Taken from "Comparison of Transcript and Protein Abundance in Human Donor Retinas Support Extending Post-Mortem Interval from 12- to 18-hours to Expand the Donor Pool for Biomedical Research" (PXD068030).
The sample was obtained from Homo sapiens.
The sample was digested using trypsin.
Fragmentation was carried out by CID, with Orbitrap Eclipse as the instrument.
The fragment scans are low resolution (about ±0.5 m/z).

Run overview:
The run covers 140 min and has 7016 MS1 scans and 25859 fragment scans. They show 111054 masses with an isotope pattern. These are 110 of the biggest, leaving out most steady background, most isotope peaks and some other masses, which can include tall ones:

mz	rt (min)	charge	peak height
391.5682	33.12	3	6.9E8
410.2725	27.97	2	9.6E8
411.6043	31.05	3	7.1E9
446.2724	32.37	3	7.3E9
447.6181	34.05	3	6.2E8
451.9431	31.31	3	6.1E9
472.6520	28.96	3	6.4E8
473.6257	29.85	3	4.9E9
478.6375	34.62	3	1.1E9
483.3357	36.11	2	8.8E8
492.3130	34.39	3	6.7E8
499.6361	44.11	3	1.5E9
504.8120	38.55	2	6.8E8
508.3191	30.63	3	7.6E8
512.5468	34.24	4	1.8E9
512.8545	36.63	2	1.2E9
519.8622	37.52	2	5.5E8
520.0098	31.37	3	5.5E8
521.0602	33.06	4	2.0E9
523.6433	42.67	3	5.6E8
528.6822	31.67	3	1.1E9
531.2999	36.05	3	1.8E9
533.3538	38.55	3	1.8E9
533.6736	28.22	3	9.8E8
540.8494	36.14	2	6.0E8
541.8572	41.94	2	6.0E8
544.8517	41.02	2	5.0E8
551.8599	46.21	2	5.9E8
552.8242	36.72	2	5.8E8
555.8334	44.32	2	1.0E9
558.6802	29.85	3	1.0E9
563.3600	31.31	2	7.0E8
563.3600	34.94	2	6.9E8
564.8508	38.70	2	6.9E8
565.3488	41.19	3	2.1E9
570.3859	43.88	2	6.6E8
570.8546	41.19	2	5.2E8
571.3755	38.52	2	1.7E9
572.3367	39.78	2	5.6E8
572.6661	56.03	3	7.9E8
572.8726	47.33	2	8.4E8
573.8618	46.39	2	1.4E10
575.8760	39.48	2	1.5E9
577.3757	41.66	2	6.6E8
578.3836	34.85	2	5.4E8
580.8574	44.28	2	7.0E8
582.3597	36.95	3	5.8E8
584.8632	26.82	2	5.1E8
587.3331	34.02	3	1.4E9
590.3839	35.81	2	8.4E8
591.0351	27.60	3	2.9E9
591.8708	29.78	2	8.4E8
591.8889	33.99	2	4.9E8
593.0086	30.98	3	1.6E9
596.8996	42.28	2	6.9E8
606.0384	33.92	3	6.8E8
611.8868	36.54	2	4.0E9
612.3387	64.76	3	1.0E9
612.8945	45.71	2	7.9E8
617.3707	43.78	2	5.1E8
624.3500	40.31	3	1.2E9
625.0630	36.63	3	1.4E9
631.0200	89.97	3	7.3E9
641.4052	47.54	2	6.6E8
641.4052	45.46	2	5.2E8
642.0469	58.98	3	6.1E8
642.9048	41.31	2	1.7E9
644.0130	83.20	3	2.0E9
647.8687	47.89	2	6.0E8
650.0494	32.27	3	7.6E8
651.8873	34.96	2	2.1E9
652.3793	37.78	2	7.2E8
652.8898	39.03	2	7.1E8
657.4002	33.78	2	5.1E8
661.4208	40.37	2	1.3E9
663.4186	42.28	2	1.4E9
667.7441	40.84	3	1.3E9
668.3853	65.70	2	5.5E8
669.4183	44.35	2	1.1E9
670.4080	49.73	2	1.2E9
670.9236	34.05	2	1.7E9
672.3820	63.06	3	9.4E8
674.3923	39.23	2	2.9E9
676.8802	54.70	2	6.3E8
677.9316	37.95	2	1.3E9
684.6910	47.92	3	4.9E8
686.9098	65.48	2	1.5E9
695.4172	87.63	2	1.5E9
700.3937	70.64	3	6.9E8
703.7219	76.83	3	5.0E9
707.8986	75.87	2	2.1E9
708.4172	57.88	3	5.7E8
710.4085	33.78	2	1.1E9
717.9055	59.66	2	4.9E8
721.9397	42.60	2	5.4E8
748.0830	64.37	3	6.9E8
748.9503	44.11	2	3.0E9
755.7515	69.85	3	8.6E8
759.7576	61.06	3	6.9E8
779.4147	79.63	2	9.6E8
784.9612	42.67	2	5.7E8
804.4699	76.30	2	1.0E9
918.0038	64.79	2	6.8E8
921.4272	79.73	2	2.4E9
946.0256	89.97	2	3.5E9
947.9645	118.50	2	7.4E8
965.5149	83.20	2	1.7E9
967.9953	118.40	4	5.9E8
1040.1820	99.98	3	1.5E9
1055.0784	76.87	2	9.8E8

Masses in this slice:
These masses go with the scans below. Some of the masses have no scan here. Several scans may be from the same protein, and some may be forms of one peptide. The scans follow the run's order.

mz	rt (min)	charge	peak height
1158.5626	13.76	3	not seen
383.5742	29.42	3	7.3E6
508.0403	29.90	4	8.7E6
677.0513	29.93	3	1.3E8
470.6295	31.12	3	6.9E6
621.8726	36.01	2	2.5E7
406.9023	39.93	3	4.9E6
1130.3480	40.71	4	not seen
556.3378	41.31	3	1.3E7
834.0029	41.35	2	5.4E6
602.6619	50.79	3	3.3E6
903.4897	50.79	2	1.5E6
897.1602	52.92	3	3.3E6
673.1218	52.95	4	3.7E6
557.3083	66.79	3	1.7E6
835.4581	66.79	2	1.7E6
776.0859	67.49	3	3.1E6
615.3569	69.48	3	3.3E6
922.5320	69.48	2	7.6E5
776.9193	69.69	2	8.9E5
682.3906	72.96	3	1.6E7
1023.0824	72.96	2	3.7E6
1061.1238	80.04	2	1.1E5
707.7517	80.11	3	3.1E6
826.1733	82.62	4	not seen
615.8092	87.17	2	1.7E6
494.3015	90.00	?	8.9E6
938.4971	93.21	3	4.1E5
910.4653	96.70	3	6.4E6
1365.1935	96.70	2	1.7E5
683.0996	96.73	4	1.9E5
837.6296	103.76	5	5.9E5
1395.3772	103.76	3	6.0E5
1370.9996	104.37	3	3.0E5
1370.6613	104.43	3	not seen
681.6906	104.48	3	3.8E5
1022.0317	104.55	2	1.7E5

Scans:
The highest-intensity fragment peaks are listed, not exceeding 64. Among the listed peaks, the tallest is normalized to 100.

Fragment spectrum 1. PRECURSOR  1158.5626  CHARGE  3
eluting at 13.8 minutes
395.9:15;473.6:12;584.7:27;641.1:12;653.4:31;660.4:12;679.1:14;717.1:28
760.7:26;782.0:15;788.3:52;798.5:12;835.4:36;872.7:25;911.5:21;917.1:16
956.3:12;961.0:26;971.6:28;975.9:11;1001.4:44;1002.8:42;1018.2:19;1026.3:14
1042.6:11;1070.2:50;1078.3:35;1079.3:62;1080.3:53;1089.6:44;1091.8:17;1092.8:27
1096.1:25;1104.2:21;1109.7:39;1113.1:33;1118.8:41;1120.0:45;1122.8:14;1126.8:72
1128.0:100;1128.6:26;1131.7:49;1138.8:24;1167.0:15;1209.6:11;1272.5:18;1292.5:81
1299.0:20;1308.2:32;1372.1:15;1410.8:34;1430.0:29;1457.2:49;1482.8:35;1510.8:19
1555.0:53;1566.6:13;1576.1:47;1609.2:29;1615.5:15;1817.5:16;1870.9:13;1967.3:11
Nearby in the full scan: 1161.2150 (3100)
Peptide candidates: no peptide assigned

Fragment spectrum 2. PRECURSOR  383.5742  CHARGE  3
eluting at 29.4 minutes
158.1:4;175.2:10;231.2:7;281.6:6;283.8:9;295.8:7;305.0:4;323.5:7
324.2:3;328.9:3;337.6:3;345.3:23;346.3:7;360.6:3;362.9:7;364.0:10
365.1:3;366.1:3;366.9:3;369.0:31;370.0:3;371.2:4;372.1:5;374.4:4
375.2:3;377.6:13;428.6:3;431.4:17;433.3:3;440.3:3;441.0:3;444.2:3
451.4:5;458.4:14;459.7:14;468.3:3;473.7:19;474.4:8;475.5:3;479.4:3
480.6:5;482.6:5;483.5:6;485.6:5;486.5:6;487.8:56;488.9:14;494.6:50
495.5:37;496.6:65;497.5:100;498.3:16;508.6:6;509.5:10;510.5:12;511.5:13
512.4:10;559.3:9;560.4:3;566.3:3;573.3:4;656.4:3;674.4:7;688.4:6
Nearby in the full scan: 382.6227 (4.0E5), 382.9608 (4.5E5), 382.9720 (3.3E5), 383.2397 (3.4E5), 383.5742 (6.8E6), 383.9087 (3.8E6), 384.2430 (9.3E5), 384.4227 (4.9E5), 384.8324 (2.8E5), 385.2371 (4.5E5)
Peptide candidates:
  [TMTpro]-RETLGLR - very high
Assigned peaks:
b6++ 487.8
y3 345.3
b5++ 431.4
y4 458.4
parent-H2O+++ 377.6
y1 175.2
y5 559.3
y6 688.4
a1 433.3
y5 iso1 560.4

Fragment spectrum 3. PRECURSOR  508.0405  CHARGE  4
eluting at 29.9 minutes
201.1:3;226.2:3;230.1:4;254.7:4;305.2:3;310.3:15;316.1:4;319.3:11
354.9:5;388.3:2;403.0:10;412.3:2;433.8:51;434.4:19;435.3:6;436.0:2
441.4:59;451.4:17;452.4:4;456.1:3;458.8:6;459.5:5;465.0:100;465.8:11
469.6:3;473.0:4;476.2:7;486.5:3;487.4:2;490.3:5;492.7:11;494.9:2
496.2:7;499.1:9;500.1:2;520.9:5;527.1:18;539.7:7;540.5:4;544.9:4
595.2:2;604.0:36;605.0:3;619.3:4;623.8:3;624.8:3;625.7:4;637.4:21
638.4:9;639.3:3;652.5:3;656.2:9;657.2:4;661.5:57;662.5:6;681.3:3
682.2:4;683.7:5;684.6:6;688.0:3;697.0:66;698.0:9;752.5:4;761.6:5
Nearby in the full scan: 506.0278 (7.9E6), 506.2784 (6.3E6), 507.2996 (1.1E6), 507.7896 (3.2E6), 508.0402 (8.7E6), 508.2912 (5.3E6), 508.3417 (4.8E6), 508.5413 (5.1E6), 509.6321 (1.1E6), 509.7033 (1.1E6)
Peptide candidates:
  [TMTpro]-EK[TMTpro]PDQDAEGK[TMTpro] - very high
Assigned peaks:
b7++ 697.0
b6++ 661.5
b2++ 433.8
b5++ 604.0
y3 637.4
b1 or y1-NH3 434.4
y1 451.4
y3++ 319.3
y3 iso1 638.4
y1 iso1 452.4

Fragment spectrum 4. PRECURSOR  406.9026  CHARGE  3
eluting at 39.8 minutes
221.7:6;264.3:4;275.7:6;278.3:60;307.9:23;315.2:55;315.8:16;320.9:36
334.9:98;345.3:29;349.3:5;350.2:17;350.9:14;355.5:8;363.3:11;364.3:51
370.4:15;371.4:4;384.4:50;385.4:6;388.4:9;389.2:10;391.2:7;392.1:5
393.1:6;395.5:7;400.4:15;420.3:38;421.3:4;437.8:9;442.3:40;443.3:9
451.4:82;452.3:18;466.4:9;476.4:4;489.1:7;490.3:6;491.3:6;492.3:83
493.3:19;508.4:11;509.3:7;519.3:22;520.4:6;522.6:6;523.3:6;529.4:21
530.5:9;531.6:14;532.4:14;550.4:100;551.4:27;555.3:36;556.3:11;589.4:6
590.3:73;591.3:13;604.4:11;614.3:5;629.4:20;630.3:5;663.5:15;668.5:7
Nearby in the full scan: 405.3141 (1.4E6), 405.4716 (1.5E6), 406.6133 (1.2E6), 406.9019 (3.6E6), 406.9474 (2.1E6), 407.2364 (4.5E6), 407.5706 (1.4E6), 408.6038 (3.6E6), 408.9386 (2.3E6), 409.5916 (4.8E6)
Peptide candidates:
  [TMTpro]-DVAHFGIR - very high
Assigned peaks:
y4 492.3
b3 590.3
y5++ 315.2
b4++ 364.3
b1 420.3
y3 345.3
b2 519.3
y5 629.4
y4 iso1 493.3
y7++ 400.4
y6++ 350.9
b3 iso1 591.3
b5++ 437.8
b6++ 466.4
a2 491.3
b2 iso1 520.4
y5 iso1 630.3
b1 iso1 421.3

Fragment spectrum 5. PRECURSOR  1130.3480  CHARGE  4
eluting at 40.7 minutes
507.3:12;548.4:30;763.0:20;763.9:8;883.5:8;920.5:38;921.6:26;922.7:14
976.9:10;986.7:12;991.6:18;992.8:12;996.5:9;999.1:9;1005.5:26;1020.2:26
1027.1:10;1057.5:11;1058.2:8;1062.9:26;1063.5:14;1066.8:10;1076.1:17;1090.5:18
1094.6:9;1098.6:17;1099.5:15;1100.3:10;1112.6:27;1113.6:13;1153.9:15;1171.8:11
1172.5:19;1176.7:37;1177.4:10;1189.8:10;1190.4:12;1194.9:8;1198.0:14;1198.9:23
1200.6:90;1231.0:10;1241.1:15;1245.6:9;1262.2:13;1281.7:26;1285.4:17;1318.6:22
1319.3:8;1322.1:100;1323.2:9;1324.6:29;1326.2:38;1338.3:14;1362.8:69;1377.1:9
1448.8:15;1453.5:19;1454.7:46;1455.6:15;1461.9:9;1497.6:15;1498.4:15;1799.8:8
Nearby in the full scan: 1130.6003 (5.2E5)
Peptide candidates:
  [TMTpro]-SDGAPASDSK[TMTpro]PGSSEAAPSSK[TMTpro]ETPAATEAPSSTPK[TMTpro] as its M+1 isotope - high
Assigned peaks:
y6 920.5
b28+++ 1176.7
y2 548.4
b17++ 1062.9
b8 1005.5
b23+++ 1020.2
y6 iso1 921.6
b10++ 763.0
y7 991.6
b25+++ 1076.1
y24++ 1448.8
y25++ 1497.6
y18++ or b20++ 1198.0
b2 507.3
y7 iso1 992.8
y27+++ 1171.8
b16++ 1027.1
y22++ 1377.1
b29++ 1799.8

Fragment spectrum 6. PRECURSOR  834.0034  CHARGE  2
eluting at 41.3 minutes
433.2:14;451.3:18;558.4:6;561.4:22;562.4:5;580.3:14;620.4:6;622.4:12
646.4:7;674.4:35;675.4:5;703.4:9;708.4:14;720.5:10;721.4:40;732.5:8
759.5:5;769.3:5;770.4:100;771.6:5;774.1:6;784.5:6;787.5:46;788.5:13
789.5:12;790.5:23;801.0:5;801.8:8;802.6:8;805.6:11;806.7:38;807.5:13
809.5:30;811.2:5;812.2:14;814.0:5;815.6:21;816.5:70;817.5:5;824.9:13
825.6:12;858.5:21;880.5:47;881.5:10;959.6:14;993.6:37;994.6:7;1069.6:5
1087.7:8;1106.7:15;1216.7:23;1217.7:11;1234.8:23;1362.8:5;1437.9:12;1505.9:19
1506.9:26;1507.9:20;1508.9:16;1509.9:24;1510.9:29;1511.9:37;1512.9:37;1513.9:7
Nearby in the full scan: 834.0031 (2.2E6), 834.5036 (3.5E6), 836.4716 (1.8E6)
Peptide candidates:
  [TMTpro]-QQIIATQEK[TMTpro] - very high
Assigned peaks:
y5 880.5
b4 787.5
y6 993.6
b3 674.4
y4 809.5
y8 1234.8
b8 1216.7
b2 561.4
b5 858.5
y1 451.3
y7 1106.7
b1 433.2
y3 708.4
y2 580.3
b6 959.6
parent-H2O++ 824.9
b4 iso1 788.5
y5 iso1 881.5
b7 1087.7
a3 646.4
y6 iso1 994.6
b3 iso1 675.4
b7-H2O 1069.6
a4 759.5

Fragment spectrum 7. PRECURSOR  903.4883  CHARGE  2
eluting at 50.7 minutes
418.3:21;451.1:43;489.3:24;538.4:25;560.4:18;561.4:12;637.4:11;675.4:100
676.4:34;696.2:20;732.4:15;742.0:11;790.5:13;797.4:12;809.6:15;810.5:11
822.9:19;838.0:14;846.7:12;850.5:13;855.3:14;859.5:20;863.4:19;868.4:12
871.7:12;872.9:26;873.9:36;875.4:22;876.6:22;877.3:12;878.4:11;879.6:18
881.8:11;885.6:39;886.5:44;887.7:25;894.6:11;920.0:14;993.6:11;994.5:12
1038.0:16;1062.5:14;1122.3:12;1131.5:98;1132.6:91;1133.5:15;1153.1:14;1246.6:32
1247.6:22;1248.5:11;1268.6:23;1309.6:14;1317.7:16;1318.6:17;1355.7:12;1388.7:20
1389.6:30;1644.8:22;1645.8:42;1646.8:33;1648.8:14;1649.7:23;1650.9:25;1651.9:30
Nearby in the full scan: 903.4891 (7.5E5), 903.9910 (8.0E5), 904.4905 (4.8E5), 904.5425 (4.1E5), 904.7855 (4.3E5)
Peptide candidates:
  [TMTpro]-LAAN[Deamidated]GGGYC[Carbamidomethyl]VSK[TMTpro] - very high
Assigned peaks:
b4 675.4
y8 1131.5
b4 iso1 676.4
y9 1246.6
y2 538.4
b2 489.3
b10 1268.6
y9 iso1 1247.6
b1 418.3
y11 1388.7
b3 560.4
y10 1317.7
b5 732.4
b11 1355.7
y4 797.4
parent-H2O++ 894.6
y3 637.4

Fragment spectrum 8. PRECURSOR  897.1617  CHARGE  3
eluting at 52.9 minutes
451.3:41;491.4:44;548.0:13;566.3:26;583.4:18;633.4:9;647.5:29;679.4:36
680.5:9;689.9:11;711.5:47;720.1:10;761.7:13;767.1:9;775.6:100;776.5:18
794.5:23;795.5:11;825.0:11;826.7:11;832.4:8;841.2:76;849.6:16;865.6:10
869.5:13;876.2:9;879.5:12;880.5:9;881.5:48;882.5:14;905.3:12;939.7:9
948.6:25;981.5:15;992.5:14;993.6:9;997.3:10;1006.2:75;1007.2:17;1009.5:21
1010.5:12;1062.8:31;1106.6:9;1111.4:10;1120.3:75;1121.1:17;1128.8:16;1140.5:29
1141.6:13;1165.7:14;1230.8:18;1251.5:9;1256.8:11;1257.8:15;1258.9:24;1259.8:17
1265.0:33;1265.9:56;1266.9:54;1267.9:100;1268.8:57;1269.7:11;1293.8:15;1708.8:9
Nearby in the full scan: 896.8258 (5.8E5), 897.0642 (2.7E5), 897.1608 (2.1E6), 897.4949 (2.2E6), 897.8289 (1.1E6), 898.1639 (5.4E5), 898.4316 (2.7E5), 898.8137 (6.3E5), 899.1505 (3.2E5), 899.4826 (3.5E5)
Peptide candidates:
  [TMTpro]-EK[TMTpro]DLAQQQMQSDLDK[TMTpro] - very high
Assigned peaks:
b8++ 775.6
b9++ 841.2
b14++ 1120.3
b12++ 1006.2
y5 881.5
b7++ 711.5
b3++ 491.4
y1 451.3
y3 679.4
b13++ 1062.8
y7 1140.5
b6++ 647.5
y2 566.3
b11++ 948.6
y4 794.5
y6 1009.5
b5++ 583.4
y14++ 1128.8
b3 981.5
b6 1293.8
y6-NH3 992.5
y5 iso1 882.5
b5 1165.7
y7 iso1 1141.6
b4++ 548.0
y6 iso1 1010.5
b10++ 905.3
y4 iso1 795.5
y9-H2O++ 689.9
y12 1708.8
b11-H2O++ 939.7
y6-NH3 iso1 993.6
y3 iso1 680.5

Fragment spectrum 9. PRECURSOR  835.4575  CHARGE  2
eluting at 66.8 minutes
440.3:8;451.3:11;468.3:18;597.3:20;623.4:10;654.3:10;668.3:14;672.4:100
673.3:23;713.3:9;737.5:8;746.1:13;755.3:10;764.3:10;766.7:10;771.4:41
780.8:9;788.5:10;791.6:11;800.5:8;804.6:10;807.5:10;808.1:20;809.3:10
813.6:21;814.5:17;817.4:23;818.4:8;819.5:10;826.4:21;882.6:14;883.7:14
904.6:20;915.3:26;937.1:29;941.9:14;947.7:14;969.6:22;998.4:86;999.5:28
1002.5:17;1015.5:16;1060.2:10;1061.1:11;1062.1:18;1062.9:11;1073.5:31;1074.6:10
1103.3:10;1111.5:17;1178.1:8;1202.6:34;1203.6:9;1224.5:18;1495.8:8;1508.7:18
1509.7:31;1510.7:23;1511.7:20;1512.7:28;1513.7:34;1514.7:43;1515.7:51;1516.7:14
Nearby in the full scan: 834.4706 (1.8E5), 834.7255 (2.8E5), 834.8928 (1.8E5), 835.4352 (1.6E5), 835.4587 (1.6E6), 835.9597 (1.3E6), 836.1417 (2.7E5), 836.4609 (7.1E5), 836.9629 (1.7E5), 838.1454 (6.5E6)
Peptide candidates:
  [TMTpro]-YEASQDLLGTLR - very high
Assigned peaks:
y6 672.4
b6 998.4
y11 1202.6
y10 1073.5
b6 iso1 999.5
y6 iso1 673.3
parent-H2O++ 826.4
b2 597.3
b1 468.3
b8 1224.5
b7 1111.5
y9 1002.5
b3 668.3
b4 755.3
y10 iso1 1074.6
y11 iso1 1203.6
a1 440.3
b11 1495.8

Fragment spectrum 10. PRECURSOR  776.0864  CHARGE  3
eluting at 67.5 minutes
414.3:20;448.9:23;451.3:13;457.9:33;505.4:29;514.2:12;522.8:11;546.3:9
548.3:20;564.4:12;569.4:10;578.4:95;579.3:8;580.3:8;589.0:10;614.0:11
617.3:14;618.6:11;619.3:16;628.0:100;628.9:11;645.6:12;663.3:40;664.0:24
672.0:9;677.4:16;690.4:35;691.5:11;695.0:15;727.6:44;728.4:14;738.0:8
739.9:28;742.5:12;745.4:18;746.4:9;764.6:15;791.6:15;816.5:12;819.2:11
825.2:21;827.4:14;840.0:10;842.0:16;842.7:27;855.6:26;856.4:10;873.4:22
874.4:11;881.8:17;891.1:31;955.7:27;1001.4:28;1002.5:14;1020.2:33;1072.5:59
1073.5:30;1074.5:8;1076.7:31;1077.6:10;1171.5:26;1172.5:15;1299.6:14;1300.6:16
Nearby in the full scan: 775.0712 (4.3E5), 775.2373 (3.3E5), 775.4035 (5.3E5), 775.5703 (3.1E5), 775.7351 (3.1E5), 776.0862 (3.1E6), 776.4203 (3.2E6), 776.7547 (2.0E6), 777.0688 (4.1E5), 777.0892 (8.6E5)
Peptide candidates:
  [TMTpro]-SNLAHSLQVAQQQAEELR - very high
Assigned peaks:
b9++ 628.0
b8++ 578.4
y9 1072.5
b11++ 727.6
b10++ 663.3
b4 690.4
b16++ 1020.2
b6++ 457.9
b14++ 891.1
b17++ 1076.7
y9 iso1 1073.5
y8 1001.4
b15++ 955.7
b13++ 855.6
y10 1171.5
y7 873.4
b5++ 414.3
y6 745.4
b3 619.3
b12++ 791.6
y10 iso1 1172.5
y8 iso1 1002.5
y11 1299.6
b5 827.4
y5 617.3
y14++ 819.2
y7 iso1 874.4
b4 iso1 691.5
y6 iso1 746.4
y4 546.3

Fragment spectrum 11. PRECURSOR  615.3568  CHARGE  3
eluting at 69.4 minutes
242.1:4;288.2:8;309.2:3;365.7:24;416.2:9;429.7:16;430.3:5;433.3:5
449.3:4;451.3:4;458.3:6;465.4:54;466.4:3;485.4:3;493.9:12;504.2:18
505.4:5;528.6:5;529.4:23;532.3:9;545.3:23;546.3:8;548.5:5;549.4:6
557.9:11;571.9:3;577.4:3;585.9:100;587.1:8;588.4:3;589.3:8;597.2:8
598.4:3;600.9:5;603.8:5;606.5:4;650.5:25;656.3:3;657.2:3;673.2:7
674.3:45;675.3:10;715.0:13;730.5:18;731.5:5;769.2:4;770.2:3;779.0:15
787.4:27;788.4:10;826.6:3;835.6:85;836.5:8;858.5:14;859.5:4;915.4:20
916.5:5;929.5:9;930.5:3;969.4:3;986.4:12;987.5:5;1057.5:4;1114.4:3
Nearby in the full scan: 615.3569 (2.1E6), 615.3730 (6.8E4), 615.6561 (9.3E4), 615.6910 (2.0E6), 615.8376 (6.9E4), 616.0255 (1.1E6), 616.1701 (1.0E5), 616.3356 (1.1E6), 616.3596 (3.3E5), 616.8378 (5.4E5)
Peptide candidates:
  [TMTpro]-QALLQAQLEEQLR - very high
Assigned peaks:
b8++ 585.9
b12++ 835.6
b6++ 465.4
y5 674.3
y6 787.4
b9++ 650.5
b4++ 365.7
y4 545.3
b7++ 529.4
y7 915.4
b4 730.5
b2 504.2
b11++ 779.0
b5 858.5
b10++ 715.0
y8++ 493.9
y8 986.4
y9++ 557.9
y5 iso1 675.3
y6 iso1 788.4
y3 416.2
b6 929.5
y4 iso1 546.3
y2 288.2
a3 589.3
y7++ 458.3
y7 iso1 916.5
y8 iso1 987.5
b1 433.3
b4 iso1 731.5
b2 iso1 505.4
b7 1057.5
b5 iso1 859.5
y5-H2O 656.3
y8-NH3 969.4
b6 iso1 930.5

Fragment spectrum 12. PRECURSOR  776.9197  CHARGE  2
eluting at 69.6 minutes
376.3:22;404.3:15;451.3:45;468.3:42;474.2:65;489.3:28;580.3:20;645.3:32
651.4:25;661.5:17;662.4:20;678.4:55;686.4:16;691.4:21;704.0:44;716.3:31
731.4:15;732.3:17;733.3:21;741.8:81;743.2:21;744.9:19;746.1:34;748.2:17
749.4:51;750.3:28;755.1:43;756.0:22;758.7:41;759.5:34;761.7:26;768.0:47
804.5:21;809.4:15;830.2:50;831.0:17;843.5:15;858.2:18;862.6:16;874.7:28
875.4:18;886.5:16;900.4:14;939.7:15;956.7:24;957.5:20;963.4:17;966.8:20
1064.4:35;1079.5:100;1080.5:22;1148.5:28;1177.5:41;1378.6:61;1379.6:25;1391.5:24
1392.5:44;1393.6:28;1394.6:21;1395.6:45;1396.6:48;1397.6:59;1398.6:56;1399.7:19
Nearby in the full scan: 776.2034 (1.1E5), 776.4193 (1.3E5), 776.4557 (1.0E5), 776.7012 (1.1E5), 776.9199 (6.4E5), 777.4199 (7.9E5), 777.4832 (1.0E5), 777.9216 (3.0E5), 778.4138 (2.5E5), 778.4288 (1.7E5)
Peptide candidates:
  [TMTpro]-ALTTLC[Carbamidomethyl]DLADR - very high
Assigned peaks:
b7 1079.5
y4 474.2
b10 1378.6
y6 749.4
parent-H2O++ 768.0
y10 1177.5
y9 1064.4
y6 iso1 750.3
b2 489.3
b10 iso1 1379.6
b7 iso1 1080.5
b1 376.3
b5 804.5
b4 691.4
y8 963.4
y6-NH3 732.3

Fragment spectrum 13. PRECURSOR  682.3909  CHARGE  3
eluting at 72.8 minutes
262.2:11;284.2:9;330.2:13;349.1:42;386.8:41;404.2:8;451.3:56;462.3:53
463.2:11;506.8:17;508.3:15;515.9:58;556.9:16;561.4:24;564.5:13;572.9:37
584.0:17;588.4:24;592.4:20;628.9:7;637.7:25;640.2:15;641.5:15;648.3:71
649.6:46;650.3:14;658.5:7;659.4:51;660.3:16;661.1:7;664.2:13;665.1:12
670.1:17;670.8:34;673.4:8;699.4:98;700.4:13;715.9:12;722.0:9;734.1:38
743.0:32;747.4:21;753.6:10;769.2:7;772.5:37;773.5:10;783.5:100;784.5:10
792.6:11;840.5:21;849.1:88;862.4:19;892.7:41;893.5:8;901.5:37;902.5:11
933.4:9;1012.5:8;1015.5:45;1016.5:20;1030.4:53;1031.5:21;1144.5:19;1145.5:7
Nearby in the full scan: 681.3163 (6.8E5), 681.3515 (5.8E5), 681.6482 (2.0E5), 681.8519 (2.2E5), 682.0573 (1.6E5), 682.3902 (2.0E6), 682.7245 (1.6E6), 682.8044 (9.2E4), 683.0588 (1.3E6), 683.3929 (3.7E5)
Peptide candidates:
  [TMTpro]-AIVAIENPADVSVISSR - very high
Assigned peaks:
b13-H2O++ 783.5
b11++ 699.4
b14++ 849.1
y6 648.3
y10++ 515.9
y10 1030.4
y4 462.3
b4 659.4
b7 1015.5
y3 349.1
b15++ 892.7
b12-H2O++ 734.1
y11++ 572.9
b6 901.5
b5 772.5
b12++ 743.0
y12++ 637.7
b3 588.4
y5 561.4
y10 iso1 1031.5
y7 747.4
b9++ 592.4
b7 iso1 1016.5
y8 862.4
y11 1144.5
y10-H2O++ 506.8
b8++ 556.9
b4 iso1 660.3
b4-H2O 641.5
y2 262.2
b6 iso1 902.5
y4 iso1 463.2
b13++ 792.6
b5 iso1 773.5
y9 933.4
y10-H2O 1012.5
y11 iso1 1145.5

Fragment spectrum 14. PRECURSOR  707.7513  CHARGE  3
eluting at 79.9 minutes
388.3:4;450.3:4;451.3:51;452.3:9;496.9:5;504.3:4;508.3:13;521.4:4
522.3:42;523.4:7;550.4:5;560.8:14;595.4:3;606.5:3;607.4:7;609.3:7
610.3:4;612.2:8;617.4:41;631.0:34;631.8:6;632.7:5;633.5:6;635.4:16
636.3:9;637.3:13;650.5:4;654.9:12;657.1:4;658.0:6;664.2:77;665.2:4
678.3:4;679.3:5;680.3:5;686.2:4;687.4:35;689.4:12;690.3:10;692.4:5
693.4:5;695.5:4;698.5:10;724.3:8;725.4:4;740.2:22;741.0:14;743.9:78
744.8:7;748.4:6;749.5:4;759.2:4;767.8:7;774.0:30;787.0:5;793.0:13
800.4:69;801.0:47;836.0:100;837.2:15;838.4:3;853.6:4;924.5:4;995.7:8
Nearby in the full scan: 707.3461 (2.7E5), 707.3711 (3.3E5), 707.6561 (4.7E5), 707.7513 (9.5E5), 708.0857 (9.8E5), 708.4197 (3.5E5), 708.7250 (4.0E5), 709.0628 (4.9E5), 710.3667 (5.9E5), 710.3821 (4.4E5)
Peptide candidates:
  [TMTpro]-EQLEAEGQALLLAK[TMTpro] - high
Assigned peaks:
b13++ 836.0
b11++ 743.9
b12++ 800.4
y1 451.3
y2 522.3
y3-H2O 617.4
b10++ 687.4
b9++ 631.0
y3 635.4
y1 iso1 452.3
y3 iso1 636.3
y11++ 724.3
y2 iso1 523.4
y4 748.4

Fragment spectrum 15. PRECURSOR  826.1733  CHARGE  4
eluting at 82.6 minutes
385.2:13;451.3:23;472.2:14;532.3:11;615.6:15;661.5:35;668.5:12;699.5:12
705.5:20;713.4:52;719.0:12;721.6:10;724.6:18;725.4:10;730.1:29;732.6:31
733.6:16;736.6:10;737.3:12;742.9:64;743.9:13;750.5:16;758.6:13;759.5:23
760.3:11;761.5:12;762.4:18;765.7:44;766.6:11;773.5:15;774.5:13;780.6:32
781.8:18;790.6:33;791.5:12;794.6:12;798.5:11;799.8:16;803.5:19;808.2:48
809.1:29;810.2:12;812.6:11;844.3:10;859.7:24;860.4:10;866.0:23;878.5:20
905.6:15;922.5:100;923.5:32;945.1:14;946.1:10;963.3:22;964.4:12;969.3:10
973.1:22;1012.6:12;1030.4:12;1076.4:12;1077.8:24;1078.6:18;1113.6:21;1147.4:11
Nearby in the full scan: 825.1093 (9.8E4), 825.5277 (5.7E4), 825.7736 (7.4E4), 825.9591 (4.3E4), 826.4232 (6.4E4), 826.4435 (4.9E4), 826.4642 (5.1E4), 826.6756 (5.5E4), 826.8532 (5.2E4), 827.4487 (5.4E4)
Peptide candidates:
  [TMTpro]-ADHQPLTEASYVNLPTIALC[Carbamidomethyl]N[Deamidated]TDSPLR - moderate
Assigned peaks:
b14++ 922.5
y13++ 730.1
b11++ 759.5
b13++ 866.0
y8 963.3
b18++ 1113.6
y7 803.5
y4 472.2
y3 385.2
y8 iso1 964.4
y9 1076.4
y10 1147.4

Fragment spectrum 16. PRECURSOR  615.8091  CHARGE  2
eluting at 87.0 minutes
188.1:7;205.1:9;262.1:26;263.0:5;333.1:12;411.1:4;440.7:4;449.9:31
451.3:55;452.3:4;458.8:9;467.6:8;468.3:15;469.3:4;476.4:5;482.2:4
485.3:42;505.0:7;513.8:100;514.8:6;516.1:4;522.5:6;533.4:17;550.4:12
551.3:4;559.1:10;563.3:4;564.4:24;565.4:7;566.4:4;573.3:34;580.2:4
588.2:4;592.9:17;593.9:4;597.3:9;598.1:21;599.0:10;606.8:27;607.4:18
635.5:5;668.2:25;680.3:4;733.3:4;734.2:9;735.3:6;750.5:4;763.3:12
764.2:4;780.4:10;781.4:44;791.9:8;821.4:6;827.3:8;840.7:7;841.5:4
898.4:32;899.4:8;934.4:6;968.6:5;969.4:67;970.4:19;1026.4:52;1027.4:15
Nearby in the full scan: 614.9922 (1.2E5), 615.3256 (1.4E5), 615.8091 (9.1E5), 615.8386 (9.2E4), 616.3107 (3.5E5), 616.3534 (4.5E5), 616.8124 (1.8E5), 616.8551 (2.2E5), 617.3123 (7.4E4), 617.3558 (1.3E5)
Peptide candidates:
  [TMTpro]-YPDFAAGW - very high
Assigned peaks:
b6 969.4
b7 1026.4
b5 898.4
parent-H2O++ 606.8
y2 262.1
b6 iso1 970.4
b7 iso1 1027.4
b1 468.3
y3 333.1
y7 763.3
y1 205.1
b5 iso1 899.4
b4 827.3
b1 iso1 469.3
y7 iso1 764.2
b3 680.3

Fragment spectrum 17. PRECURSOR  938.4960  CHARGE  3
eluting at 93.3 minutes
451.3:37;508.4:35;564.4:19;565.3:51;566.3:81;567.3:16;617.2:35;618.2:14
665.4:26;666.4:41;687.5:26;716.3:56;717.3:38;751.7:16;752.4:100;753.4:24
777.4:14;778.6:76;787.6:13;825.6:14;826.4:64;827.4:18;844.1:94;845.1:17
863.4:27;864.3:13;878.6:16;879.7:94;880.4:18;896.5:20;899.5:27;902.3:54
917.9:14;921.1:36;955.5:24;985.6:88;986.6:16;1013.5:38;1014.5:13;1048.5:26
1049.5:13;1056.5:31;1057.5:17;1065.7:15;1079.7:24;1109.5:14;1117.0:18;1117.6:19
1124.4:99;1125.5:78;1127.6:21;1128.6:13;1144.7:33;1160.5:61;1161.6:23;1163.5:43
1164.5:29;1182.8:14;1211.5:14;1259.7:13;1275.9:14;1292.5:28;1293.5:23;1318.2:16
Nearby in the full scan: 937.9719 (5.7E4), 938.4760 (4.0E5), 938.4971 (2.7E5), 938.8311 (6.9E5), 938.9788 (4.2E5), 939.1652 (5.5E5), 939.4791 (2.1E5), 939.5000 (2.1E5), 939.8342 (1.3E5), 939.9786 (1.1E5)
Peptide candidates:
  [TMTpro]-EDVETGLDPLSLLATEC[Carbamidomethyl]TGGK[TMTpro] - very high
Assigned peaks:
b13++ 844.1
b14++ 879.7
b16-H2O++ 985.6
b12-H2O++ 778.6
y5 826.4
y3 565.3
b8 1163.5
y4 666.4
y1 451.3
b15-H2O++ 921.1
y2 508.4
b19-H2O++ 1144.7
y7 1056.5
b8 iso1 1164.5
b7 1048.5
b10++ 687.5
y6 955.5
y8 1127.6
y8++ 564.4
y5 iso1 827.4
y7 iso1 1057.5
b17-H2O++ 1065.7
b4 or y12++ 777.4
y8-H2O 1109.5
y8 iso1 1128.6
b7 iso1 1049.5
b12++ 787.6

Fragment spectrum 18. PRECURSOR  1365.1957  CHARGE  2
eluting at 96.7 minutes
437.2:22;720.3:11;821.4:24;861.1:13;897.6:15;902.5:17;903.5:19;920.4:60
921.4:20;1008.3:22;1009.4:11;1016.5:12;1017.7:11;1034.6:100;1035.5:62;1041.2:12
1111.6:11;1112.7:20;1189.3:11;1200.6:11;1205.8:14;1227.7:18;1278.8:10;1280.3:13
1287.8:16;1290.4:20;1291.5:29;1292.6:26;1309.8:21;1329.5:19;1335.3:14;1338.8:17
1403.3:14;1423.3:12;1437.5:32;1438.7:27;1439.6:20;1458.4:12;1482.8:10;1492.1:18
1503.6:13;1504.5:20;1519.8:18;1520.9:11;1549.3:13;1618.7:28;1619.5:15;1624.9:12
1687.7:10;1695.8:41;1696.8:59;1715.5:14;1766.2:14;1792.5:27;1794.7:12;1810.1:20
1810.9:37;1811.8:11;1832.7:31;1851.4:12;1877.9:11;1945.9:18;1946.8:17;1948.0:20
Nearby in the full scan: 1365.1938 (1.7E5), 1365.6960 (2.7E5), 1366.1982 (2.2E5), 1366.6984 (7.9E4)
Peptide candidates:
  [TMTpro]-ATENTVNPC[Carbamidomethyl]PDDTLISFLPLAH - high
Assigned peaks:
b7 1034.6
b7 iso1 1035.5
b6 920.4
y15 1695.8
b14 1832.7
b9 1291.5
b12 1618.7
y13 1438.7
b9 iso1 1292.6
b5 821.4
y4 437.2
b6 iso1 921.4
y13 iso1 1439.6
b6-NH3 903.5
b15 1945.9
b6-H2O 902.5
b15 iso1 1946.8
y8 897.6
b12 iso1 1619.5
b11 1503.6
b7-H2O 1016.5
y10 1111.6
b4 720.3

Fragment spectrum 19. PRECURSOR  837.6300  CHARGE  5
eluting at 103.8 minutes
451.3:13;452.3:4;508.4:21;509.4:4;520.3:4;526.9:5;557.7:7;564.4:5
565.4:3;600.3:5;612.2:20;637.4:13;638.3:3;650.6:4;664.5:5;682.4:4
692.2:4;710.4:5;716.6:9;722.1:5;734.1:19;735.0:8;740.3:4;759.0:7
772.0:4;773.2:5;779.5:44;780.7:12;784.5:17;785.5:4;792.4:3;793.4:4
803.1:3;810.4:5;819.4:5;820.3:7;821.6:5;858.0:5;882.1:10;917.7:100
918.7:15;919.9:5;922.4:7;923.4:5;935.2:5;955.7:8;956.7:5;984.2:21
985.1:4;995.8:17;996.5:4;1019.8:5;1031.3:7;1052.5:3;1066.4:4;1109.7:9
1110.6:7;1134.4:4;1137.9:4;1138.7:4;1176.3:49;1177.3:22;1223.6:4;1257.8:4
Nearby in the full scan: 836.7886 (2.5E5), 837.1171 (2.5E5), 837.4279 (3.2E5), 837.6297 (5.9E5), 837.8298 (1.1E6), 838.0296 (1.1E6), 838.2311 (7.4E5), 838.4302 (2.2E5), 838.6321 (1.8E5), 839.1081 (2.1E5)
Peptide candidates:
  [TMTpro]-K[TMTpro]SDLFQDDLYPDTAGPEAALEAEEWFEGK[TMTpro] - very high
Assigned peaks:
b10++ 917.7
y19++ 1176.3
b8++ 779.5
y15++ 984.2
y2 508.4
y4 784.5
y1 451.3
y3 637.4
b14++ 1109.7
y14++ 955.7
y4 iso1 785.5
y2 iso1 509.4
y1 iso1 452.3
y20++ 1257.8
y3 iso1 638.3

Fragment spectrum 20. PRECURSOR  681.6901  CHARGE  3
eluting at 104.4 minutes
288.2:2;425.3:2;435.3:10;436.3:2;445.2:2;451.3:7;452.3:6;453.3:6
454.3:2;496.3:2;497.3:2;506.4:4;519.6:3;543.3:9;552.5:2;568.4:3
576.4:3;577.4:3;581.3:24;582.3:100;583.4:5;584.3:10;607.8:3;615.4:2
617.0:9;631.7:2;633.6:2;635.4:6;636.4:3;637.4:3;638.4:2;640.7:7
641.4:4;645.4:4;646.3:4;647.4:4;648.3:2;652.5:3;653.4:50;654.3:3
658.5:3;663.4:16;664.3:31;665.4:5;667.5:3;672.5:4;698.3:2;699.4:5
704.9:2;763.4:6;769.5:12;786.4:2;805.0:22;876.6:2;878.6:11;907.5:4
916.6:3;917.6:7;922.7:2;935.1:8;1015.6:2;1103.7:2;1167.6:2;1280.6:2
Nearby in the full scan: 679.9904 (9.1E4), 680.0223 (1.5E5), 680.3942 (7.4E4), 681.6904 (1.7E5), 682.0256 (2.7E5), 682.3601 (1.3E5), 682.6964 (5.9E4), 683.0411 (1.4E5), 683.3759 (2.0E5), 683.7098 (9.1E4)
Peptide candidates:
  [TMTpro]-MTQLEMEIQEAFLR - high
Assigned peaks:
b10++ 769.5
b12++ 878.6
y3 435.3
b7++ 584.3
b13++ 935.1
y6 763.4
y5 635.4
y4 506.4
b3-H2O 647.4
b5 907.5
y5 iso1 636.4
y7 876.6
y2 288.2
b7 1167.6

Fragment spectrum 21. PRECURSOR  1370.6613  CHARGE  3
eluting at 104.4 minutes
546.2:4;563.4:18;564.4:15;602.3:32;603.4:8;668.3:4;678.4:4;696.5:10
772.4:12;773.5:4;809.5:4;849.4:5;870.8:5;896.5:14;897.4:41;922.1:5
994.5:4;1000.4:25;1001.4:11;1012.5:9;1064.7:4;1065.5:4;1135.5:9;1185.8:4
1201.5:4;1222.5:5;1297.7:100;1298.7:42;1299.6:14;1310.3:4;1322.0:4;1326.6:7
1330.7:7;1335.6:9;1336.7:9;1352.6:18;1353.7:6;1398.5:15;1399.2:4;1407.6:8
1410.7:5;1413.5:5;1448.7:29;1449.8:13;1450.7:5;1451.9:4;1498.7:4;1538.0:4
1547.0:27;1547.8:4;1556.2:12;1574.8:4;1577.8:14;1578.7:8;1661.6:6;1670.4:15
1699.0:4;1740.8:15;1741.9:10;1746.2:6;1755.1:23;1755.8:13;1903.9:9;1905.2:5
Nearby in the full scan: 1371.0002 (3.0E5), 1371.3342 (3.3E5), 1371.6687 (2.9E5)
Peptide candidates:
  [TMTpro]-QTWESQASLIEYYSDYTENSIPTVDLGIPNTDR - high
Assigned peaks:
y12 1297.7
y12 iso1 1298.7
y5 602.3
b10 1448.7
b24-H2O++ 1547.0
y9 1000.4
b28++ 1755.1
y16 or b12 1740.8
b11 1577.8
b10 iso1 1449.8
y7 772.4
b24++ 1556.2
y9 iso1 1001.4
b9 1335.6
b13 1903.9
b7 1135.5
b9 iso1 1336.7
y5 iso1 603.4
b21++ 1407.6
b8 1222.5
y13 1410.7
b4 849.4
b9++ 668.3
y7 iso1 773.5

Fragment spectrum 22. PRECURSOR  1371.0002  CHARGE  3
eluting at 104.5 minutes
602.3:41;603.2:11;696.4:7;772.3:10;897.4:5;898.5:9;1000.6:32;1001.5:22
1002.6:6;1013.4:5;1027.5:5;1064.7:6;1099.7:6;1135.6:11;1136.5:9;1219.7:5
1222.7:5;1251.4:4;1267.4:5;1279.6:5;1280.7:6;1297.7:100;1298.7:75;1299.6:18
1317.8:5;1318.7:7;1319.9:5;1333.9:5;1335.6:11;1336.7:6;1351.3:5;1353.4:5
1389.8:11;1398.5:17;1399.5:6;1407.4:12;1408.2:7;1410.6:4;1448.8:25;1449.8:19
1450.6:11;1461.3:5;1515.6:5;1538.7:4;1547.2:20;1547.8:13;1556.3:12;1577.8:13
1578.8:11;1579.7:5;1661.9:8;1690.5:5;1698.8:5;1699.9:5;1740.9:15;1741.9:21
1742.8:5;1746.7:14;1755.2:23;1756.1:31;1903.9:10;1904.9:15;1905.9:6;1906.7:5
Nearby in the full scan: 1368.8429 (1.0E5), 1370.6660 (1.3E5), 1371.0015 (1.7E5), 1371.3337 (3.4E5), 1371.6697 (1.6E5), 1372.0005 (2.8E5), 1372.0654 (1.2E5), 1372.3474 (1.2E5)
Peptide candidates:
  [TMTpro]-QTWESQASLIEYYSDYTENSIPTVDLGIPNTDR as its M+1 isotope - low
  [TMTpro]-QTWESQASLIEYYSDYTEN[Deamidated]SIPTVDLGIPNTDR - very low
  [TMTpro]-Q[Deamidated]TWESQASLIEYYSDYTENSIPTVDLGIPNTDR - very low
The 1 Da shift has two readings: isotope or deamidation.
Assigned peaks (best match):
y12 1297.7
y12 iso1 1298.7
y5 602.3
y9 1000.6
b10 1448.8
b28++ 1755.2
y9 iso1 1001.5
b10 iso1 1449.8
y16 or b12 1740.9
b11 1577.8
b21++ 1407.4
y5 iso1 603.2
b7 1135.6
b11 iso1 1578.8
b9 1335.6
y7 772.3
b13 1903.9
b7 iso1 1136.5
b9-NH3 1318.7
b9 iso1 1336.7
y10 1099.7
y12-NH3 1280.7
y12-H2O 1279.6
b8 1222.7
b9-H2O 1317.8
y22++ 1267.4
y13 1410.6

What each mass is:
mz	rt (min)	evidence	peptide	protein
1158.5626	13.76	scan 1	unassigned	-
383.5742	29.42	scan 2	[TMTpro]-RETLGLR	CROCC
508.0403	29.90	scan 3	[TMTpro]-EK[TMTpro]PDQDAEGK[TMTpro]	BASP1
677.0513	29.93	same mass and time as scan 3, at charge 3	[TMTpro]-EK[TMTpro]PDQDAEGK[TMTpro]	BASP1
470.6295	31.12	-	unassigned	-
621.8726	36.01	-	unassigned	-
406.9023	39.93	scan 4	[TMTpro]-DVAHFGIR	RDH5
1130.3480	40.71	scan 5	[TMTpro]-SDGAPASDSK[TMTpro]PGSSEAAPSSK[TMTpro]ETPAATEAPSSTPK[TMTpro] as its M+1 isotope	BASP1
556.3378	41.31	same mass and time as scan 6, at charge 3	[TMTpro]-QQIIATQEK[TMTpro]	CROCC
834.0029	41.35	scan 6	[TMTpro]-QQIIATQEK[TMTpro]	CROCC
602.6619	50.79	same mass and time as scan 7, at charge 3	[TMTpro]-LAAN[Deamidated]GGGYC[Carbamidomethyl]VSK[TMTpro]	RDH5
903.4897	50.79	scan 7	[TMTpro]-LAAN[Deamidated]GGGYC[Carbamidomethyl]VSK[TMTpro]	RDH5
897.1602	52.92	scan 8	[TMTpro]-EK[TMTpro]DLAQQQMQSDLDK[TMTpro]	CROCC
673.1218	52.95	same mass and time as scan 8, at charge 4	[TMTpro]-EK[TMTpro]DLAQQQMQSDLDK[TMTpro]	CROCC
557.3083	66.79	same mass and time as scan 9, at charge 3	[TMTpro]-YEASQDLLGTLR	CROCC (or a close relative)
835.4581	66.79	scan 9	[TMTpro]-YEASQDLLGTLR	CROCC (or a close relative)
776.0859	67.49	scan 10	[TMTpro]-SNLAHSLQVAQQQAEELR	CROCC
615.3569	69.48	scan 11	[TMTpro]-QALLQAQLEEQLR	CROCC
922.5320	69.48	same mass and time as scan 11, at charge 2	[TMTpro]-QALLQAQLEEQLR	CROCC
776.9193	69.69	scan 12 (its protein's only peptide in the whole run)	[TMTpro]-ALTTLC[Carbamidomethyl]DLADR	ESRRB (or a close relative) (rests on one peptide)
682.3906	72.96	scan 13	[TMTpro]-AIVAIENPADVSVISSR	RPSA2 (or a close relative)
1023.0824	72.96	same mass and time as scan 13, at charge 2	[TMTpro]-AIVAIENPADVSVISSR	RPSA2 (or a close relative)
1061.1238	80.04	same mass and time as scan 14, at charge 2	[TMTpro]-EQLEAEGQALLLAK[TMTpro]	CROCC
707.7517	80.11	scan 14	[TMTpro]-EQLEAEGQALLLAK[TMTpro]	CROCC
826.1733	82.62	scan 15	[TMTpro]-ADHQPLTEASYVNLPTIALC[Carbamidomethyl]N[Deamidated]TDSPLR (uncertain)	RPSA2 (or a close relative), if the peptide is right
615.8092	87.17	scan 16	[TMTpro]-YPDFAAGW	B3GLCT
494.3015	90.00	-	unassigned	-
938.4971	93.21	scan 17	[TMTpro]-EDVETGLDPLSLLATEC[Carbamidomethyl]TGGK[TMTpro]	DENND4C
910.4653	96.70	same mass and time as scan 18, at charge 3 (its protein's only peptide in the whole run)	[TMTpro]-ATENTVNPC[Carbamidomethyl]PDDTLISFLPLAH	ACSL1 (rests on one peptide)
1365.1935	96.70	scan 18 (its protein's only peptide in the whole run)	[TMTpro]-ATENTVNPC[Carbamidomethyl]PDDTLISFLPLAH	ACSL1 (rests on one peptide)
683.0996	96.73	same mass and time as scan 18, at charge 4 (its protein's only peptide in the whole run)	[TMTpro]-ATENTVNPC[Carbamidomethyl]PDDTLISFLPLAH	ACSL1 (rests on one peptide)
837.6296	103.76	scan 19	[TMTpro]-K[TMTpro]SDLFQDDLYPDTAGPEAALEAEEWFEGK[TMTpro]	CORO1C
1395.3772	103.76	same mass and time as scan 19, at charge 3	[TMTpro]-K[TMTpro]SDLFQDDLYPDTAGPEAALEAEEWFEGK[TMTpro]	CORO1C
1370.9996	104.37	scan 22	[TMTpro]-QTWESQASLIEYYSDYTENSIPTVDLGIPNTDR as its M+1 isotope (uncertain)	B3GLCT
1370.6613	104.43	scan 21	[TMTpro]-QTWESQASLIEYYSDYTENSIPTVDLGIPNTDR	B3GLCT
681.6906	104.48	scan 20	[TMTpro]-MTQLEMEIQEAFLR	DENND4C
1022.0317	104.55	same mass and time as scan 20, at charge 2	[TMTpro]-MTQLEMEIQEAFLR	DENND4C

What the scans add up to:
- Scans 2, 6, 8, 9, 10, 11 and 14: 7 peptides of Rootletin (CROCC, Q5TZA2). These scans cover residues 360-372, 378-392, 542-553, 606-623, 928-941, 953-961 and 1322-1328 of its 2017 residues. 1 of the peptides could also come from a close relative.
- Scans 3 and 5: 2 peptides of Brain acid soluble protein 1 (BASP1, P80723). These scans cover residues 56-65 and 164-198 of its 227 residues.
- Scans 4 and 7: 2 peptides of Retinol dehydrogenase 5 (RDH5, Q92781). These scans cover residues 168-179 and 192-199 of its 318 residues.
- Scans 16, 21 and 22: 2 peptides of Beta-1,3-glucosyltransferase (B3GLCT, Q6Y288). These scans cover residues 183-190 and 289-321 of its 498 residues.
- Scans 17 and 20: 2 peptides of DENN domain-containing protein 4C (DENND4C, Q5VZ89). These scans cover residues 555-568 and 1195-1215 of its 1909 residues.